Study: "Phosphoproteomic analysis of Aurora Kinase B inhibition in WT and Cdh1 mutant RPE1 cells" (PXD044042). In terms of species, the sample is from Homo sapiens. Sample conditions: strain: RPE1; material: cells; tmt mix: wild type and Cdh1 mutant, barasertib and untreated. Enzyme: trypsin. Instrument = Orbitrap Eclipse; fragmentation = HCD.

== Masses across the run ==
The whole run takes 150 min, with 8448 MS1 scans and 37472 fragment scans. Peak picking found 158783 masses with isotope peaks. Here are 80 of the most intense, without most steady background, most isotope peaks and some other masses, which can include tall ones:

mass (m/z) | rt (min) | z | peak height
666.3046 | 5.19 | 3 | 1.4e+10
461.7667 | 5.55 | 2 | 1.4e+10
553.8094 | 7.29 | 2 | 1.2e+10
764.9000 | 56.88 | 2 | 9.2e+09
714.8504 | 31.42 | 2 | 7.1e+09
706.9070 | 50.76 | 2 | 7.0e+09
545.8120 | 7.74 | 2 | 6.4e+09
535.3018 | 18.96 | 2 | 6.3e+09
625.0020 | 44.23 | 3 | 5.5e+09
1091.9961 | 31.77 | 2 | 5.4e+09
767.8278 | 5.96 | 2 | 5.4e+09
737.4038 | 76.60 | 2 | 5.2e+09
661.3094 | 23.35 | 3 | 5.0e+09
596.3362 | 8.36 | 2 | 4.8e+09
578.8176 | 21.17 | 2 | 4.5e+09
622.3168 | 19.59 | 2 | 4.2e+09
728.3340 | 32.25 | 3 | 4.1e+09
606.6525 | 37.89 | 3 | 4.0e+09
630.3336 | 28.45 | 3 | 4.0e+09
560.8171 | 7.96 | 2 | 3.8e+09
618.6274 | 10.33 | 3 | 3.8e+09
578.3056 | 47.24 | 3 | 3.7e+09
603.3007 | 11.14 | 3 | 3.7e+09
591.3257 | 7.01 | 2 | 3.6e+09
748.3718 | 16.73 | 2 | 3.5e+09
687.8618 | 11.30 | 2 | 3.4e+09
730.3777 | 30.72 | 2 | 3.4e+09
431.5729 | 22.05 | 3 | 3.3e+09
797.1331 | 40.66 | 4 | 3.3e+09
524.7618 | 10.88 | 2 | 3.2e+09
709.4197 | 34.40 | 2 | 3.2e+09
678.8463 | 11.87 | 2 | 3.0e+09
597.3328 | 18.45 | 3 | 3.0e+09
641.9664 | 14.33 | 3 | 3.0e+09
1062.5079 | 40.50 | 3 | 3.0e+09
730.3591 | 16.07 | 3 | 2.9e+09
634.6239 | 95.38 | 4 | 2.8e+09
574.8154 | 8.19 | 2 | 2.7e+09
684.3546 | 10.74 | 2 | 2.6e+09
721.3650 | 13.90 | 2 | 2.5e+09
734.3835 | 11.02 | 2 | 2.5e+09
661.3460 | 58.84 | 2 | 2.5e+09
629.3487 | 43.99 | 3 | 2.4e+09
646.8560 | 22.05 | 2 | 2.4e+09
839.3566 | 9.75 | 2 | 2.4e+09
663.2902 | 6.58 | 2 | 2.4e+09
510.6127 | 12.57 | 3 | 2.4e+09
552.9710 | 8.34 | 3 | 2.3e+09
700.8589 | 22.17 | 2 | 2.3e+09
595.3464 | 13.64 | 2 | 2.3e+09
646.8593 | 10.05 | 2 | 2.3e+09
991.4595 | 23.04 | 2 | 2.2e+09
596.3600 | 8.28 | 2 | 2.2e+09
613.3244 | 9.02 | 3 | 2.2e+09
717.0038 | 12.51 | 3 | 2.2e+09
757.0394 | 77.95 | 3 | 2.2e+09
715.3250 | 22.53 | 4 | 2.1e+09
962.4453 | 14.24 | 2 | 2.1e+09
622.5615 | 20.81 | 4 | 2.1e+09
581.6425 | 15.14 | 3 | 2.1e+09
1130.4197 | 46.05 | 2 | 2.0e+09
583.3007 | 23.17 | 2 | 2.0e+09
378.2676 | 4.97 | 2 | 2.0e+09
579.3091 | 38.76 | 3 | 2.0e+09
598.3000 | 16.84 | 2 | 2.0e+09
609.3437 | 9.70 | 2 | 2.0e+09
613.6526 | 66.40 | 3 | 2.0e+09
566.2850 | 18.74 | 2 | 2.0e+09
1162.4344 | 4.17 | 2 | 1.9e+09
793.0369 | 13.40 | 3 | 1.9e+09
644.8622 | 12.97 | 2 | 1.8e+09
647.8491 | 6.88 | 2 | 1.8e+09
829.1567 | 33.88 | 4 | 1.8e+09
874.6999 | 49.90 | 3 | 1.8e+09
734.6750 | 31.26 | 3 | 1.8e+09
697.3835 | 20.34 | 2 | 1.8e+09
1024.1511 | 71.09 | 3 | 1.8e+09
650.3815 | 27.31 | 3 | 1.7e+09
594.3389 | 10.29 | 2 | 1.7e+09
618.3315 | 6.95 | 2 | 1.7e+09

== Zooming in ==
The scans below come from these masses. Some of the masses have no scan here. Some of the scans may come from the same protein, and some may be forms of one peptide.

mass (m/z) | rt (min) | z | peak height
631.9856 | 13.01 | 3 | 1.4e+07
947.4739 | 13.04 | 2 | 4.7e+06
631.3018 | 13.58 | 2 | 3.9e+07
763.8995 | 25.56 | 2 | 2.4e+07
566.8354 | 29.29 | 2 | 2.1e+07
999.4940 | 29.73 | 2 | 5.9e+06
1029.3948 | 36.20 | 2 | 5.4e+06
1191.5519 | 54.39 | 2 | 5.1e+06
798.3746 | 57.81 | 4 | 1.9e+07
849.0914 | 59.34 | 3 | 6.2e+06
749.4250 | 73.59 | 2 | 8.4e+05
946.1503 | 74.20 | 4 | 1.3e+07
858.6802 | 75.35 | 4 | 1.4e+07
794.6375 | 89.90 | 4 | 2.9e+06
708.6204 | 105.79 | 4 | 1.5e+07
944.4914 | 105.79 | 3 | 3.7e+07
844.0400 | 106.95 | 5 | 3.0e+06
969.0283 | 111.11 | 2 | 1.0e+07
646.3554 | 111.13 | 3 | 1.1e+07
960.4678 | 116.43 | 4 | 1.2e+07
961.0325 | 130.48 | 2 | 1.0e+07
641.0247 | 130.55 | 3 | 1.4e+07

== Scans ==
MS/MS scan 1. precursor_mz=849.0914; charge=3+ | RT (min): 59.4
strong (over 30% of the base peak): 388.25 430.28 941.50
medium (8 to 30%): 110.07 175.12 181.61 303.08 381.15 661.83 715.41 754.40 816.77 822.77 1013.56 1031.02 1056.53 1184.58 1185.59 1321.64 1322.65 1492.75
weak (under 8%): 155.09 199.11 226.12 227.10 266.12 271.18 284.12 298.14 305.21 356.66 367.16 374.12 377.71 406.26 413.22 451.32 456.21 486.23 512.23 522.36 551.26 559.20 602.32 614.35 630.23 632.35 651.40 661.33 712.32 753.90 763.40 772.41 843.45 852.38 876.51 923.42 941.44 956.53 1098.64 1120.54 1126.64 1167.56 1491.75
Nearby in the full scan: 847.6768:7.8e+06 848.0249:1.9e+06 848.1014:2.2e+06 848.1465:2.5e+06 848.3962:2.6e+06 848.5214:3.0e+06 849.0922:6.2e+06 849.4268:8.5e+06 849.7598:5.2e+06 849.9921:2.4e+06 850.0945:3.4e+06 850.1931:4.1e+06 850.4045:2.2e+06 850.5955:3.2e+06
Likeliest peptide: [TMTpro]-T[Phospho]PEASAIGLHQDPELGDAALR
Probability: 99%
Source protein: Phosphatidylinositol-3,5-bisphosphate 3-phosphatase MTMR3 (MTMR3, Q13615)
Identified fragments: 110.07 [immonium H]; 175.12 [y1]; 199.11 [internal PE-CO]; 227.10 [internal PE]; 266.12 [internal HQ]; 271.18 [y2-NH3]; 298.14 [internal PEA]; 305.21 [intact tag]; 381.15 [internal HQD]; 430.28 [y4]; 456.21 [internal PEASA]; 486.23 [b1]; 512.23 [internal PELGD]; 602.32 [y6]; 614.35 [b3-H3PO4]; 632.35 [b10-H3PO4^2+]; 661.33 [y12^2+]; 661.83 [y12^2+ isotope]; 712.32 [b3]; 715.41 [y7]; 753.90 [b12-H3PO4^2+]; 772.41 [b5-H3PO4]; 843.45 [b6-H3PO4]; 852.38 [b5-H2O]; 923.42 [b6-H2O]; 941.44 [b6]; 941.50 [y9]; 956.53 [b7-H3PO4]; 1013.56 [b8-H3PO4]; 1056.53 [y10]; 1126.64 [b9-H3PO4]; 1167.56 [y11-NH3]; 1184.58 [y11]; 1185.59 [y11 isotope]; 1321.64 [y12]; 1322.65 [y12 isotope]; 1491.75 [y14]; 1492.75 [y14 isotope]

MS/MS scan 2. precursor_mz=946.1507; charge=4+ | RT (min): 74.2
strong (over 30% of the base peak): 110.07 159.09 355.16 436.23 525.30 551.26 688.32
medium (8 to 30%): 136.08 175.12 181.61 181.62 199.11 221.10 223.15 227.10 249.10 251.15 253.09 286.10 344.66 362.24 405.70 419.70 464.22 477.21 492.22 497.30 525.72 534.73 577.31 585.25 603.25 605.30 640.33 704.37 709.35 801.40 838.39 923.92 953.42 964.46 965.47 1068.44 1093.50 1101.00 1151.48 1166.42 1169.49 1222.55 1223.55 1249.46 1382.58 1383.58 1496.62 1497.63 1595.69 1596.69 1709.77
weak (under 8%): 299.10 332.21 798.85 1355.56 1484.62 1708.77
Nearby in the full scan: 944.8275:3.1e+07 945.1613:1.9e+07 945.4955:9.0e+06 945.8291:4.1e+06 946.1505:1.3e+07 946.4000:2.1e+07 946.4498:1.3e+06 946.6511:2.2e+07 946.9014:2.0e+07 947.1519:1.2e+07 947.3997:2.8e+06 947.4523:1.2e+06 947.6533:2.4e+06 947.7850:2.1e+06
Likeliest peptide: [TMTpro]-GYDS[Phospho]EDDTWEPEQHLVNC[Carbamidomethyl]EEYIHDFNR
Probability: 99%
Source protein: Chromodomain Y-like protein (CDYL, Q9Y232)
Identified fragments: 110.07 [immonium H]; 136.08 [immonium Y]; 159.09 [immonium W]; 175.12 [y1]; 199.11 [internal EP-CO]; 223.15 [internal HL-CO]; 227.10 [internal EP]; 251.15 [internal HL]; 253.09 [internal HD]; 344.66 [y5^2+]; 355.16 [internal PEQ]; 362.24 [b1]; 436.23 [y3]; 492.22 [internal PEQH]; 497.30 [a2]; 525.30 [b2]; 551.26 [y4]; 605.30 [internal PEQHL]; 640.33 [b3]; 688.32 [y5]; 704.37 [internal PEQHLV]; 709.35 [b4-H3PO4]; 801.40 [y6]; 838.39 [b5-H3PO4]; 953.42 [b6-H3PO4]; 964.46 [y7]; 965.47 [y7 isotope]; 1068.44 [b7-H3PO4]; 1093.50 [y8]; 1166.42 [b7]; 1169.49 [b8-H3PO4]; 1222.55 [y9]; 1223.55 [y9 isotope]; 1249.46 [b8-H2O]; 1355.56 [b9-H3PO4]; 1382.58 [y10]; 1383.58 [y10 isotope]; 1484.62 [b10-H3PO4]; 1496.62 [y11]; 1595.69 [y12]; 1596.69 [y12 isotope]; 1708.77 [y13]; 1709.77 [y13 isotope]

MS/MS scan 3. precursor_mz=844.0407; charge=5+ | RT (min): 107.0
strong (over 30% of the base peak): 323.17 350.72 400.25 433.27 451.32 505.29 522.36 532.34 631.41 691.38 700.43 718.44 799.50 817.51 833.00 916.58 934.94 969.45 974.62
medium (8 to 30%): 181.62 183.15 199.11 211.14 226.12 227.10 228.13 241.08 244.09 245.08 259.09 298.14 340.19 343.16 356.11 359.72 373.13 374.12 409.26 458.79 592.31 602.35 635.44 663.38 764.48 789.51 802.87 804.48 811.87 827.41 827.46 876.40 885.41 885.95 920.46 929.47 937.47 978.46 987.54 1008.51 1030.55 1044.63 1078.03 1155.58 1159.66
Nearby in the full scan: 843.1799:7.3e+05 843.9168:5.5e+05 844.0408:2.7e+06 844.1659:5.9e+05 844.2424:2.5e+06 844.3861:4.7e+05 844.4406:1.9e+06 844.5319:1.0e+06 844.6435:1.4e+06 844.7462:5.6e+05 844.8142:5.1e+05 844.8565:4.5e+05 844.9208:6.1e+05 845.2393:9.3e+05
Likeliest peptide: unassigned
A peptide near this m/z would explain some peaks: [TMTpro]-AEPPQC[Carbamidomethyl]TSLAWSADGQTLFAGYTDNLVR (4+), giving 505.29 [b2]; 602.35 [b3]; 827.46 [b5]; 937.47 [y8]; 1008.51 [y9]; 1155.58 [y10]

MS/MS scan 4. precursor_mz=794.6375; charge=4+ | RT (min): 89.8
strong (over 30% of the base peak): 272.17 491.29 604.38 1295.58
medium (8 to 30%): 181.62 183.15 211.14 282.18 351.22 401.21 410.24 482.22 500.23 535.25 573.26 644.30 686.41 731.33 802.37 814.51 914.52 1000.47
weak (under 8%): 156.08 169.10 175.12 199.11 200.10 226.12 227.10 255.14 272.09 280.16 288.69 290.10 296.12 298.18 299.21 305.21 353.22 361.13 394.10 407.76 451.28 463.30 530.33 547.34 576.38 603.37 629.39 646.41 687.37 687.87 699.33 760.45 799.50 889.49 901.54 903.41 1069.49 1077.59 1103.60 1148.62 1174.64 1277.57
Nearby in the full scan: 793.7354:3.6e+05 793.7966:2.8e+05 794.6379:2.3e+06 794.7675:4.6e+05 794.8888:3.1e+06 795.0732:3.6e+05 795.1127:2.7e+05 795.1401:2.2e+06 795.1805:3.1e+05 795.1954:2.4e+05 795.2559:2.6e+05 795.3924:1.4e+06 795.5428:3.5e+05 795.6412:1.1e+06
Likeliest peptide: [TMTpro]-WIPLSSDAQAPLAQPES[Phospho]PTASAGDEPR
Probability: 99%
Source protein: OTU domain-containing protein 7B (OTUD7B, Q6GQQ9)
Identified fragments: 169.10 [internal AP]; 175.12 [y1]; 183.15 [internal IP-CO]; 199.11 [internal PT]; 200.10 [internal AQ]; 211.14 [internal IP]; 226.12 [internal QP]; 227.10 [internal PE]; 255.14 [y2-NH3]; 272.09 [internal SSD-H2O]; 272.17 [y2]; 280.16 [internal PLS-H2O]; 282.18 [internal APL]; 290.10 [internal SSD]; 298.18 [internal PLS]; 305.21 [intact tag]; 353.22 [internal APLA]; 361.13 [internal SSDA]; 394.10 [internal PES[Phospho]]; 401.21 [y3]; 410.24 [internal QAPL]; 463.30 [a1]; 491.29 [b1]; 500.23 [internal PLSSD]; 535.25 [y11-H3PO4^2+]; 573.26 [y5]; 576.38 [a2]; 604.38 [b2]; 644.30 [y6]; 731.33 [y7]; 802.37 [y8]; 814.51 [b4]; 901.54 [b5]; 903.41 [y9]; 1000.47 [y10]; 1069.49 [y11-H3PO4]; 1103.60 [b7]; 1174.64 [b8]; 1277.57 [y25-H2O^2+]; 1295.58 [y13-H3PO4]

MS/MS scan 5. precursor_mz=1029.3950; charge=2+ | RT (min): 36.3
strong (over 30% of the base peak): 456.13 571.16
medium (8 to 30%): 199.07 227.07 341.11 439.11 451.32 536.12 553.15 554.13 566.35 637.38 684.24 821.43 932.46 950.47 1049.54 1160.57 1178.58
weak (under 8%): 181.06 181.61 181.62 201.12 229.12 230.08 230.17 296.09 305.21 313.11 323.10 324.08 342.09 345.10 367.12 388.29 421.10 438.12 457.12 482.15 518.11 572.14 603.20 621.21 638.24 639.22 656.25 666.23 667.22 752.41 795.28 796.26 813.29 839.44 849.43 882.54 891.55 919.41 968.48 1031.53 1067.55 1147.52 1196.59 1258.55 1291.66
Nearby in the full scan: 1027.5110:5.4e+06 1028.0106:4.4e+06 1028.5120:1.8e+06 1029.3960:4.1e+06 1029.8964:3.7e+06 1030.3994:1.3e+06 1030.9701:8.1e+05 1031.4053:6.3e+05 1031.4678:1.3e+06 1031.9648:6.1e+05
Likeliest peptide: [Acetyl]-S[Phospho]DNDDIEVES[Phospho]DADK[TMTpro]
Probability: 99%
Source protein: Isoform 2 of Protein max (MAX, P61244-2)
Identified fragments: 201.12 [internal DI-CO]; 227.07 [b2-H3PO4]; 229.12 [internal DI]; 230.08 [internal DN]; 305.21 [intact tag]; 341.11 [b3-H3PO4]; 345.10 [internal DND]; 451.32 [y1]; 456.13 [b4-H3PO4]; 566.35 [y2]; 571.16 [b5-H3PO4]; 637.38 [y3]; 684.24 [b6-H3PO4]; 752.41 [y4]; 813.29 [b7-H3PO4]; 821.43 [y5-H3PO4]; 919.41 [y5]; 950.47 [y6-H3PO4]; 1049.54 [y7-H3PO4]; 1147.52 [y7]; 1178.58 [y8-H3PO4]; 1258.55 [y8-H2O]; 1291.66 [y9-H3PO4]

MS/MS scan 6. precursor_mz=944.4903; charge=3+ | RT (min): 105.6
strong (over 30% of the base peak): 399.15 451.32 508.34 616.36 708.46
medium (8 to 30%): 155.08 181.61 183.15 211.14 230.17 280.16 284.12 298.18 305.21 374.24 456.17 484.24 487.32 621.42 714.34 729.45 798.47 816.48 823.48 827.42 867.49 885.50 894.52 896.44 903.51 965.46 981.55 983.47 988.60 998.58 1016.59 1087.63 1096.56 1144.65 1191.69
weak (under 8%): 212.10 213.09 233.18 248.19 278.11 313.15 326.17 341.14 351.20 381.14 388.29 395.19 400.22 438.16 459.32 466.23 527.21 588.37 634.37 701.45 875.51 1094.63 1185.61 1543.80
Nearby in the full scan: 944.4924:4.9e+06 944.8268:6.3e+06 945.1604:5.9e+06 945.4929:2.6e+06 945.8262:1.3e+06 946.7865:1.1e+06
Likeliest peptide: [TMTpro]-S[Phospho]LELSSLAGPGEDPLSADSLGK[TMTpro]
Probability: 99%
Source protein: Phosphatidylinositol-3,5-bisphosphate 3-phosphatase MTMR3 (MTMR3, Q13615)
Identified fragments: 155.08 [internal GP]; 183.15 [internal PL-CO]; 211.14 [internal PL]; 212.10 [internal GPG]; 213.09 [internal DP]; 280.16 [internal PLS-H2O]; 284.12 [internal PGE]; 298.18 [internal PLS]; 305.21 [intact tag]; 326.17 [internal DPL]; 341.14 [internal GPGE]; 399.15 [internal PGED]; 451.32 [y1]; 484.24 [internal PLSAD]; 487.32 [b2-H3PO4]; 508.34 [y2]; 616.36 [b3-H3PO4]; 621.42 [y3]; 708.46 [y4]; 714.34 [b3]; 729.45 [b4-H3PO4]; 816.48 [b5-H3PO4]; 823.48 [y5]; 827.42 [b4]; 894.52 [y6]; 896.44 [b5-H2O]; 903.51 [b6-H3PO4]; 981.55 [y7]; 983.47 [b6-H2O]; 1016.59 [b7-H3PO4]; 1087.63 [b8-H3PO4]; 1094.63 [y8]; 1096.56 [b7-H2O]; 1144.65 [b9-H3PO4]; 1185.61 [b8]; 1191.69 [y9]

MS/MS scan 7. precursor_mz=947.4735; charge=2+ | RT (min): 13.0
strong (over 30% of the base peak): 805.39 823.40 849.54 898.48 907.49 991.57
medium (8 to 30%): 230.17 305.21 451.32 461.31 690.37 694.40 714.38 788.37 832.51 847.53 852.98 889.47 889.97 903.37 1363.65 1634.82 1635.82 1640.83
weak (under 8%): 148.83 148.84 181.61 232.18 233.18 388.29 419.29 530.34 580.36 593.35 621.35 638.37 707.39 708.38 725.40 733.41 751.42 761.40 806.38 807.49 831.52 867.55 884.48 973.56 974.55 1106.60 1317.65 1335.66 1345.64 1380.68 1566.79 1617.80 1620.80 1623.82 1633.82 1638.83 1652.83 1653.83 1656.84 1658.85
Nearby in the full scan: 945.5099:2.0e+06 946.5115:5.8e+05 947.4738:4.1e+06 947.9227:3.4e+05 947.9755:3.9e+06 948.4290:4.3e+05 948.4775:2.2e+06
Likeliest peptide: [TMTpro]-RC[Carbamidomethyl]S[Phospho]DPSLNEK[TMTpro]
Probability: 98%
Source protein: Phosphatidylinositol-3,5-bisphosphate 3-phosphatase MTMR3 (MTMR3, Q13615)
Identified fragments: 305.21 [intact tag]; 451.32 [y1]; 461.31 [b1]; 580.36 [y2]; 593.35 [a2]; 621.35 [b2]; 690.37 [b3-H3PO4]; 694.40 [y3]; 805.39 [b4-H3PO4]; 807.49 [y4]; 898.48 [parent-H3PO4^2+]; 903.37 [b4]; 973.56 [y6-H2O]; 974.55 [y6-NH3]; 991.57 [y6]; 1106.60 [y7]; 1335.66 [y9-H3PO4]; 1345.64 [b9-H3PO4]

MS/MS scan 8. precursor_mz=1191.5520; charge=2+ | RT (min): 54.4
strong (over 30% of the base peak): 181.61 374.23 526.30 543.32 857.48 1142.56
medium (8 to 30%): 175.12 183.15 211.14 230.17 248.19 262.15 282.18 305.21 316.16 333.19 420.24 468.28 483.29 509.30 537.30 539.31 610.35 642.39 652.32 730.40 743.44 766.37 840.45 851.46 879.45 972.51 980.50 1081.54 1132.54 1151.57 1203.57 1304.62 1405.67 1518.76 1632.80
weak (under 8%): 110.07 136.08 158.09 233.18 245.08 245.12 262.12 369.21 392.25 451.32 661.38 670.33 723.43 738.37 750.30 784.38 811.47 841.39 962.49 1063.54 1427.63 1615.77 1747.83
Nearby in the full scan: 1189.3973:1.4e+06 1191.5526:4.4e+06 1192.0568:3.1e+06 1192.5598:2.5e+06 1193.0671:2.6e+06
Likeliest peptide: [TMTpro]-S[Phospho]YDNLTTAC[Carbamidomethyl]DNTVPLASR
Probability: 99%
Source protein: Phosphatidylinositol-3,5-bisphosphate 3-phosphatase MTMR3 (MTMR3, Q13615)
Identified fragments: 136.08 [immonium Y]; 158.09 [y1-NH3]; 175.12 [y1]; 183.15 [internal PL-CO]; 211.14 [internal PL]; 245.12 [y2-NH3]; 262.15 [y2]; 282.18 [internal PLA]; 305.21 [intact tag]; 316.16 [y3-NH3]; 333.19 [y3]; 369.21 [internal PLAS]; 526.30 [y5-NH3]; 537.30 [b2-H3PO4]; 543.32 [y5]; 642.39 [y6]; 652.32 [b3-H3PO4]; 743.44 [y7]; 750.30 [b3]; 766.37 [b4-H3PO4]; 840.45 [y8-NH3]; 857.48 [y8]; 879.45 [b5-H3PO4]; 972.51 [y9]; 980.50 [b6-H3PO4]; 1081.54 [b7-H3PO4]; 1132.54 [y10]; 1142.56 [parent-H3PO4^2+]; 1203.57 [y11]; 1304.62 [y12]; 1405.67 [y13]; 1427.63 [b10-H3PO4]; 1518.76 [y14]; 1615.77 [y15-NH3]; 1632.80 [y15]; 1747.83 [y16]

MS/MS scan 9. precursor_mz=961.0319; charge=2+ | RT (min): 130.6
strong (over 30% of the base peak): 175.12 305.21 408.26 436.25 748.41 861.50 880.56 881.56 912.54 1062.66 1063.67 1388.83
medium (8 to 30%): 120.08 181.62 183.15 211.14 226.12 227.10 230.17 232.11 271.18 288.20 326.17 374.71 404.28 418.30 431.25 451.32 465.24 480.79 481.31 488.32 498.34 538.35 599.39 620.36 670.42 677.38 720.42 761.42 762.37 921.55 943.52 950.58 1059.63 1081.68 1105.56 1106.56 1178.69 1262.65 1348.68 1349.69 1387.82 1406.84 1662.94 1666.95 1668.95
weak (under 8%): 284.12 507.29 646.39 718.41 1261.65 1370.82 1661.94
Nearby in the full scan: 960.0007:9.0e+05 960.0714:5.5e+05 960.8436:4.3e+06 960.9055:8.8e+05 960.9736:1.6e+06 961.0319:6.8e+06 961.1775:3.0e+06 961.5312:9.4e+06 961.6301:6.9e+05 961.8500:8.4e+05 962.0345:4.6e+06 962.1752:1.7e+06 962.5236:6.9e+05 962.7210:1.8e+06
Likeliest peptide: [TMTpro]-MPLDLS[Phospho]PLATPIIR
Probability: 99%
Source protein: Cyclic AMP-dependent transcription factor ATF-2 (ATF2, P15336)
Identified fragments: 175.12 [y1]; 271.18 [y2-NH3]; 288.20 [y2]; 305.21 [intact tag]; 326.17 [internal PLD]; 408.26 [a1]; 436.25 [b1]; 481.31 [y4-NH3]; 498.34 [y4]; 599.39 [y5]; 646.39 [b3]; 670.42 [y6]; 761.42 [b4]; 880.56 [y8]; 881.56 [y8 isotope]; 943.52 [b6-H3PO4]; 1062.66 [y10-H3PO4]; 1387.82 [y13-H3PO4]

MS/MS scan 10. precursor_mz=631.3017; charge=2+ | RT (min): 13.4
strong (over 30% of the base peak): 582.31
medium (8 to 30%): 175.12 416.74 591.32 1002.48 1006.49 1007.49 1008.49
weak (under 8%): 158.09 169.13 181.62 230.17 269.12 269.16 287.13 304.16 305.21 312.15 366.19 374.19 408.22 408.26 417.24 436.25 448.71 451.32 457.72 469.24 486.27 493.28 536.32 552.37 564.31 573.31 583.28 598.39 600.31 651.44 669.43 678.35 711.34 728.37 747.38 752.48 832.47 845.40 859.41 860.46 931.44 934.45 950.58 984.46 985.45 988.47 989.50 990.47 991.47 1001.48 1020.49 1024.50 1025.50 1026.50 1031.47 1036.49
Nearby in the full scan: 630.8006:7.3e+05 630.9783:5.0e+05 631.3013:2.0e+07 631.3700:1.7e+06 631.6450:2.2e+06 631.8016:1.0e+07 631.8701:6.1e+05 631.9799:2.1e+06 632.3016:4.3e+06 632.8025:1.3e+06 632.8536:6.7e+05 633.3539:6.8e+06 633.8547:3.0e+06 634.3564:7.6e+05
Likeliest peptide: [TMTpro]-MGANS[Phospho]LER
Probability: 99%
Source protein: Heterogeneous nuclear ribonucleoprotein M (HNRNPM, P52272)
Identified fragments: 158.09 [y1-NH3]; 175.12 [y1]; 287.13 [y2-NH3]; 304.16 [y2]; 305.21 [intact tag]; 408.26 [a1]; 417.24 [y3]; 436.25 [b1]; 486.27 [y4-H3PO4]; 493.28 [b2]; 536.32 [a3]; 564.31 [b3]; 582.31 [parent-H3PO4^2+]; 600.31 [y5-H3PO4]; 678.35 [b4]; 728.37 [y7-H3PO4]; 747.38 [b5-H3PO4]; 860.46 [b6-H3PO4]; 989.50 [b7-H3PO4]

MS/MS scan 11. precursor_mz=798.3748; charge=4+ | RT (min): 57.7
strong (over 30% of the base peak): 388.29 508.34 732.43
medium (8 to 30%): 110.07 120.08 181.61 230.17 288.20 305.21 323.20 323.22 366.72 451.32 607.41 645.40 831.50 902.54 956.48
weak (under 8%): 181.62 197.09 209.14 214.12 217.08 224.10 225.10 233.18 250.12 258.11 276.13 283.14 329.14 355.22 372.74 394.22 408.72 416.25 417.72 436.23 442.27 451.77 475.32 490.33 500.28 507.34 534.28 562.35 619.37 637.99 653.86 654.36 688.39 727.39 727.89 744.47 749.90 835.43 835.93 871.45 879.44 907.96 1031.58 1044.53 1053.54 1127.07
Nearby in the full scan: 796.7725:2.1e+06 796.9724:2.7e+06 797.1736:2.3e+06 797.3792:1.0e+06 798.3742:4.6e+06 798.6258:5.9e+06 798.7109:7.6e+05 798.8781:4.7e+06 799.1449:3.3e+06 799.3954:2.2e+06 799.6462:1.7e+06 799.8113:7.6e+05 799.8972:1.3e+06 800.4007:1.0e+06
Likeliest peptide: no confident match

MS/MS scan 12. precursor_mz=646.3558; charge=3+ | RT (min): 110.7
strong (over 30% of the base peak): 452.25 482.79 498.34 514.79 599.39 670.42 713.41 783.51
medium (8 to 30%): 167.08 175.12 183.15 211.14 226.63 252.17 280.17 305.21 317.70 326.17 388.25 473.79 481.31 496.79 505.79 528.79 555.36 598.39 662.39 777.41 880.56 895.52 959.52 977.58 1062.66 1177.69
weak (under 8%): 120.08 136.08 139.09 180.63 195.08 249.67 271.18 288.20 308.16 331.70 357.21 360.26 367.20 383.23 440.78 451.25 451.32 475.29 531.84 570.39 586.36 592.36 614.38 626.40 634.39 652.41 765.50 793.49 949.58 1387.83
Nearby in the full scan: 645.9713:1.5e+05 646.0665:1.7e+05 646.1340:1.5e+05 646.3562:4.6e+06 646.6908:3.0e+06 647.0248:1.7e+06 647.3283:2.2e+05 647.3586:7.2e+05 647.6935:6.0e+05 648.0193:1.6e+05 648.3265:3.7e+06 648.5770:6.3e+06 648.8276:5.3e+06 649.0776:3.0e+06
Compared with scan 9, this peptide measures about 16.00 Da heavier. The peaks in common include that scan's y1, y2, y4, y5, y6 and y8. Shifted by that mass: that scan's b1 to 452.25, b3 to 662.39, b4 to 777.41.
Likeliest peptide: [TMTpro]-M[Oxidation]PLDLS[Phospho]PLATPIIR
Probability: 99%
Source protein: Cyclic AMP-dependent transcription factor ATF-2 (ATF2, P15336)
Identified fragments: 175.12 [y1]; 183.15 [internal PL-CO]; 211.14 [internal PL]; 249.67 [y4^2+]; 271.18 [y2-NH3]; 288.20 [y2]; 305.21 [intact tag]; 326.17 [internal PLD]; 383.23 [internal PLAT]; 440.78 [y8^2+]; 452.25 [b1]; 475.29 [y9-H3PO4^2+]; 481.31 [y4-NH3]; 498.34 [y4]; 531.84 [y10-H3PO4^2+]; 598.39 [b3-CH4SO]; 599.39 [y5]; 634.39 [a3]; 652.41 [y6-H2O]; 662.39 [b3]; 670.42 [y6]; 713.41 [b4-CH4SO]; 765.50 [y7-H2O]; 777.41 [b4]; 783.51 [y7]; 880.56 [y8]; 949.58 [y9-H3PO4]; 959.52 [b6-H3PO4]; 1062.66 [y10-H3PO4]; 1177.69 [y11-H3PO4]; 1387.83 [y13-H3PO4]

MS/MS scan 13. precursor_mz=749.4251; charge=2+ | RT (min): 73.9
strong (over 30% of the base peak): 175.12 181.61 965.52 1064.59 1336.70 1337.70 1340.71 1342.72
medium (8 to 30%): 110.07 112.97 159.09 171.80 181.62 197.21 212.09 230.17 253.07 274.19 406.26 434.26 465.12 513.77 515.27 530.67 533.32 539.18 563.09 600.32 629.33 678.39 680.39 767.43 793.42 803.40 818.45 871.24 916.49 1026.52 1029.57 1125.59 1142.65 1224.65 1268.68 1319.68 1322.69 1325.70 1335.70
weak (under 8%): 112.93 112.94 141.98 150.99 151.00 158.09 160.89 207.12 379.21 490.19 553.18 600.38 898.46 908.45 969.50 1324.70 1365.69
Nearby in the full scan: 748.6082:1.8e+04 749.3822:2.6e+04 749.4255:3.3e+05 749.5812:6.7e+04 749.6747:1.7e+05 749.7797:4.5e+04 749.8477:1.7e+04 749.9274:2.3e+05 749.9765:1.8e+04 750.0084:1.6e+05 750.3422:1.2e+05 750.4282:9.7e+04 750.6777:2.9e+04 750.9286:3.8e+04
Likeliest peptide: [TMTpro]-EVFSMAGVVVR
Probability: 99%
Source protein: Heterogeneous nuclear ribonucleoprotein M (HNRNPM, P52272)
Identified fragments: 158.09 [y1-NH3]; 175.12 [y1]; 274.19 [y2]; 406.26 [a1]; 434.26 [b1]; 533.32 [b2]; 600.38 [y6]; 680.39 [b3]; 767.43 [b4]; 818.45 [y8]; 898.46 [b5]; 965.52 [y9]; 969.50 [b6]; 1026.52 [b7]; 1064.59 [y10]; 1125.59 [b8]; 1224.65 [b9]

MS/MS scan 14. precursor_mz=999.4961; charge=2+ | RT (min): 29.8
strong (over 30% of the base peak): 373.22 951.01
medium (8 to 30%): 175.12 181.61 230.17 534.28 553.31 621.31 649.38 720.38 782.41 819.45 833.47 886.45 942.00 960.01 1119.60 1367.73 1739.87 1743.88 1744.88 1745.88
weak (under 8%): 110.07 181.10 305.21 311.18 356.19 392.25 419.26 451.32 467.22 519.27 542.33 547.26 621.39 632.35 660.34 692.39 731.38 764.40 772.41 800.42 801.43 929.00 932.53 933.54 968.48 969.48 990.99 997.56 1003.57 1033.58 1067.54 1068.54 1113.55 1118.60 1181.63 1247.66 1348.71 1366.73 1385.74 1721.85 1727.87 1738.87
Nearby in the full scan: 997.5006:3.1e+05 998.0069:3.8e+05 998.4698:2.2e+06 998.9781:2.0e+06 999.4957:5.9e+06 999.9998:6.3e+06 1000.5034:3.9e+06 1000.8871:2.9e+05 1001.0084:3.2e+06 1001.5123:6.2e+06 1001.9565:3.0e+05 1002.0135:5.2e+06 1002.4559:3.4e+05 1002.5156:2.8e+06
Likeliest peptide: [TMTpro]-NDSVIVADQTPT[Phospho]PTR
Probability: 80%
Other possibilities: [TMTpro]-NDSVIVADQT[Phospho]PTPTR, probability 15%
Source protein: Cyclic AMP-dependent transcription factor ATF-2 (ATF2, P15336)
Identified fragments, taking the likeliest candidate: 175.12 [y1]; 305.21 [intact tag]; 356.19 [y3-NH3]; 373.22 [y3]; 419.26 [b1]; 534.28 [b2]; 553.31 [y5-H3PO4]; 621.31 [b3]; 692.39 [a4]; 720.38 [b4]; 782.41 [y7-H3PO4]; 833.47 [b5]; 932.53 [b6]; 933.54 [b6 isotope]; 968.48 [y9-H3PO4]; 969.48 [y9-H3PO4 isotope]; 1003.57 [b7]; 1067.54 [y10-H3PO4]; 1068.54 [y10-H3PO4 isotope]; 1118.60 [b8]; 1119.60 [b8 isotope]; 1366.73 [y13-H3PO4]

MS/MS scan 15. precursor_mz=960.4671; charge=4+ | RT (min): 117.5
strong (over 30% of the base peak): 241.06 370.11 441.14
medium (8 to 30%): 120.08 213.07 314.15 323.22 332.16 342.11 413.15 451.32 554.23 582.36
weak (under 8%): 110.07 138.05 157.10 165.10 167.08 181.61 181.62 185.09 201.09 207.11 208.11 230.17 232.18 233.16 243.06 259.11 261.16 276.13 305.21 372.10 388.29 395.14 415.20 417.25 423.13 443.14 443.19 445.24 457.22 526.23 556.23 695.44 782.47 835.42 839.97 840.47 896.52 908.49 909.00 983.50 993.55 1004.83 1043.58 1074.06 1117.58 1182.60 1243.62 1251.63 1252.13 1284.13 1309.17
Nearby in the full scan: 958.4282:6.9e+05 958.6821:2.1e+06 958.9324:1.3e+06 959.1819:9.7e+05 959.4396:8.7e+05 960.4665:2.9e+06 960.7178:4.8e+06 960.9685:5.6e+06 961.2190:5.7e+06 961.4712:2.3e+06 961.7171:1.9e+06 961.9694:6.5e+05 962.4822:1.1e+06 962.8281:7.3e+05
Likeliest peptide: no peptide assigned

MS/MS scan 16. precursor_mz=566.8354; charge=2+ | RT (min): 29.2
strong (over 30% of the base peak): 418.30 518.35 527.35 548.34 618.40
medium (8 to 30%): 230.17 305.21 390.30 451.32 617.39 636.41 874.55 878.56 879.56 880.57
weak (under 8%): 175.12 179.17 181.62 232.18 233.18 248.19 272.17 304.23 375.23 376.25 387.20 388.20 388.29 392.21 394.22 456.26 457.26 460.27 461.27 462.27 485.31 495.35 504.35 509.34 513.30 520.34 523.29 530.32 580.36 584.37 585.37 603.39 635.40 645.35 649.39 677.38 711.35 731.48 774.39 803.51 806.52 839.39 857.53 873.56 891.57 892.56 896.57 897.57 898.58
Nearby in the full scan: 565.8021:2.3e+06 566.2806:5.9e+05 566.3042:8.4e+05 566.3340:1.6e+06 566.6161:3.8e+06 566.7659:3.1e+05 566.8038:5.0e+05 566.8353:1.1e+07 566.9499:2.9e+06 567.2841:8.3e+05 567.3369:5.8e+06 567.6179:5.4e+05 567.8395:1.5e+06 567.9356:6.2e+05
Likeliest peptide: unidentified

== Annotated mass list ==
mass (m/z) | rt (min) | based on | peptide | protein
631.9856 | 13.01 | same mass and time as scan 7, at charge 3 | [TMTpro]-RC[Carbamidomethyl]S[Phospho]DPSLNEK[TMTpro] | MTMR3
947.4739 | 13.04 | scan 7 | [TMTpro]-RC[Carbamidomethyl]S[Phospho]DPSLNEK[TMTpro] | MTMR3
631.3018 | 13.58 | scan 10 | [TMTpro]-MGANS[Phospho]LER | HNRNPM
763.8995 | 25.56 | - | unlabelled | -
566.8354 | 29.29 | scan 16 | unlabelled | -
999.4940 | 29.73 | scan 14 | [TMTpro]-NDSVIVADQTPT[Phospho]PTR (site uncertain) | ATF2
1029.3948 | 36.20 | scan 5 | [Acetyl]-S[Phospho]DNDDIEVES[Phospho]DADK[TMTpro] | MAX
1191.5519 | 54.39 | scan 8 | [TMTpro]-S[Phospho]YDNLTTAC[Carbamidomethyl]DNTVPLASR | MTMR3
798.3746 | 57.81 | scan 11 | unlabelled | -
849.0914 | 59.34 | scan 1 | [TMTpro]-T[Phospho]PEASAIGLHQDPELGDAALR | MTMR3
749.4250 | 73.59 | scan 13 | [TMTpro]-EVFSMAGVVVR | HNRNPM
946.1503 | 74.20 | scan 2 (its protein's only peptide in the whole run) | [TMTpro]-GYDS[Phospho]EDDTWEPEQHLVNC[Carbamidomethyl]EEYIHDFNR | CDYL (rests on one peptide)
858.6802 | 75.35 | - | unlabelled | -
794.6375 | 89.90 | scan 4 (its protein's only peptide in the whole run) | [TMTpro]-WIPLSSDAQAPLAQPES[Phospho]PTASAGDEPR | OTUD7B (rests on one peptide)
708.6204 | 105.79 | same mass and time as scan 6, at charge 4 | [TMTpro]-S[Phospho]LELSSLAGPGEDPLSADSLGK[TMTpro] | MTMR3
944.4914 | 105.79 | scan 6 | [TMTpro]-S[Phospho]LELSSLAGPGEDPLSADSLGK[TMTpro] | MTMR3
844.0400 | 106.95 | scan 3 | unlabelled | -
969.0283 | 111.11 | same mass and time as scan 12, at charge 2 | [TMTpro]-M[Oxidation]PLDLS[Phospho]PLATPIIR | ATF2
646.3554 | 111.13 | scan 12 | [TMTpro]-M[Oxidation]PLDLS[Phospho]PLATPIIR | ATF2
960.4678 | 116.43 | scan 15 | unlabelled | -
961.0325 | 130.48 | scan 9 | [TMTpro]-MPLDLS[Phospho]PLATPIIR | ATF2
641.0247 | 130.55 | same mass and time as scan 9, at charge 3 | [TMTpro]-MPLDLS[Phospho]PLATPIIR | ATF2

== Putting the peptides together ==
- Scans 1, 6, 7 and 8: 4 peptides of Phosphatidylinositol-3,5-bisphosphate 3-phosphatase MTMR3 (MTMR3, Q13615). These scans cover residues 613-640, 647-668 and 731-751 of its 1198 residues.
- Scans 9, 12 and 14: 2 peptides of Cyclic AMP-dependent transcription factor ATF-2 (ATF2, P15336). These scans cover residues 60-74 and 107-120 of its 505 residues.
- Scans 10 and 13: 2 peptides of Heterogeneous nuclear ribonucleoprotein M (HNRNPM, P52272). These scans cover residues 222-232 and 571-578 of its 730 residues.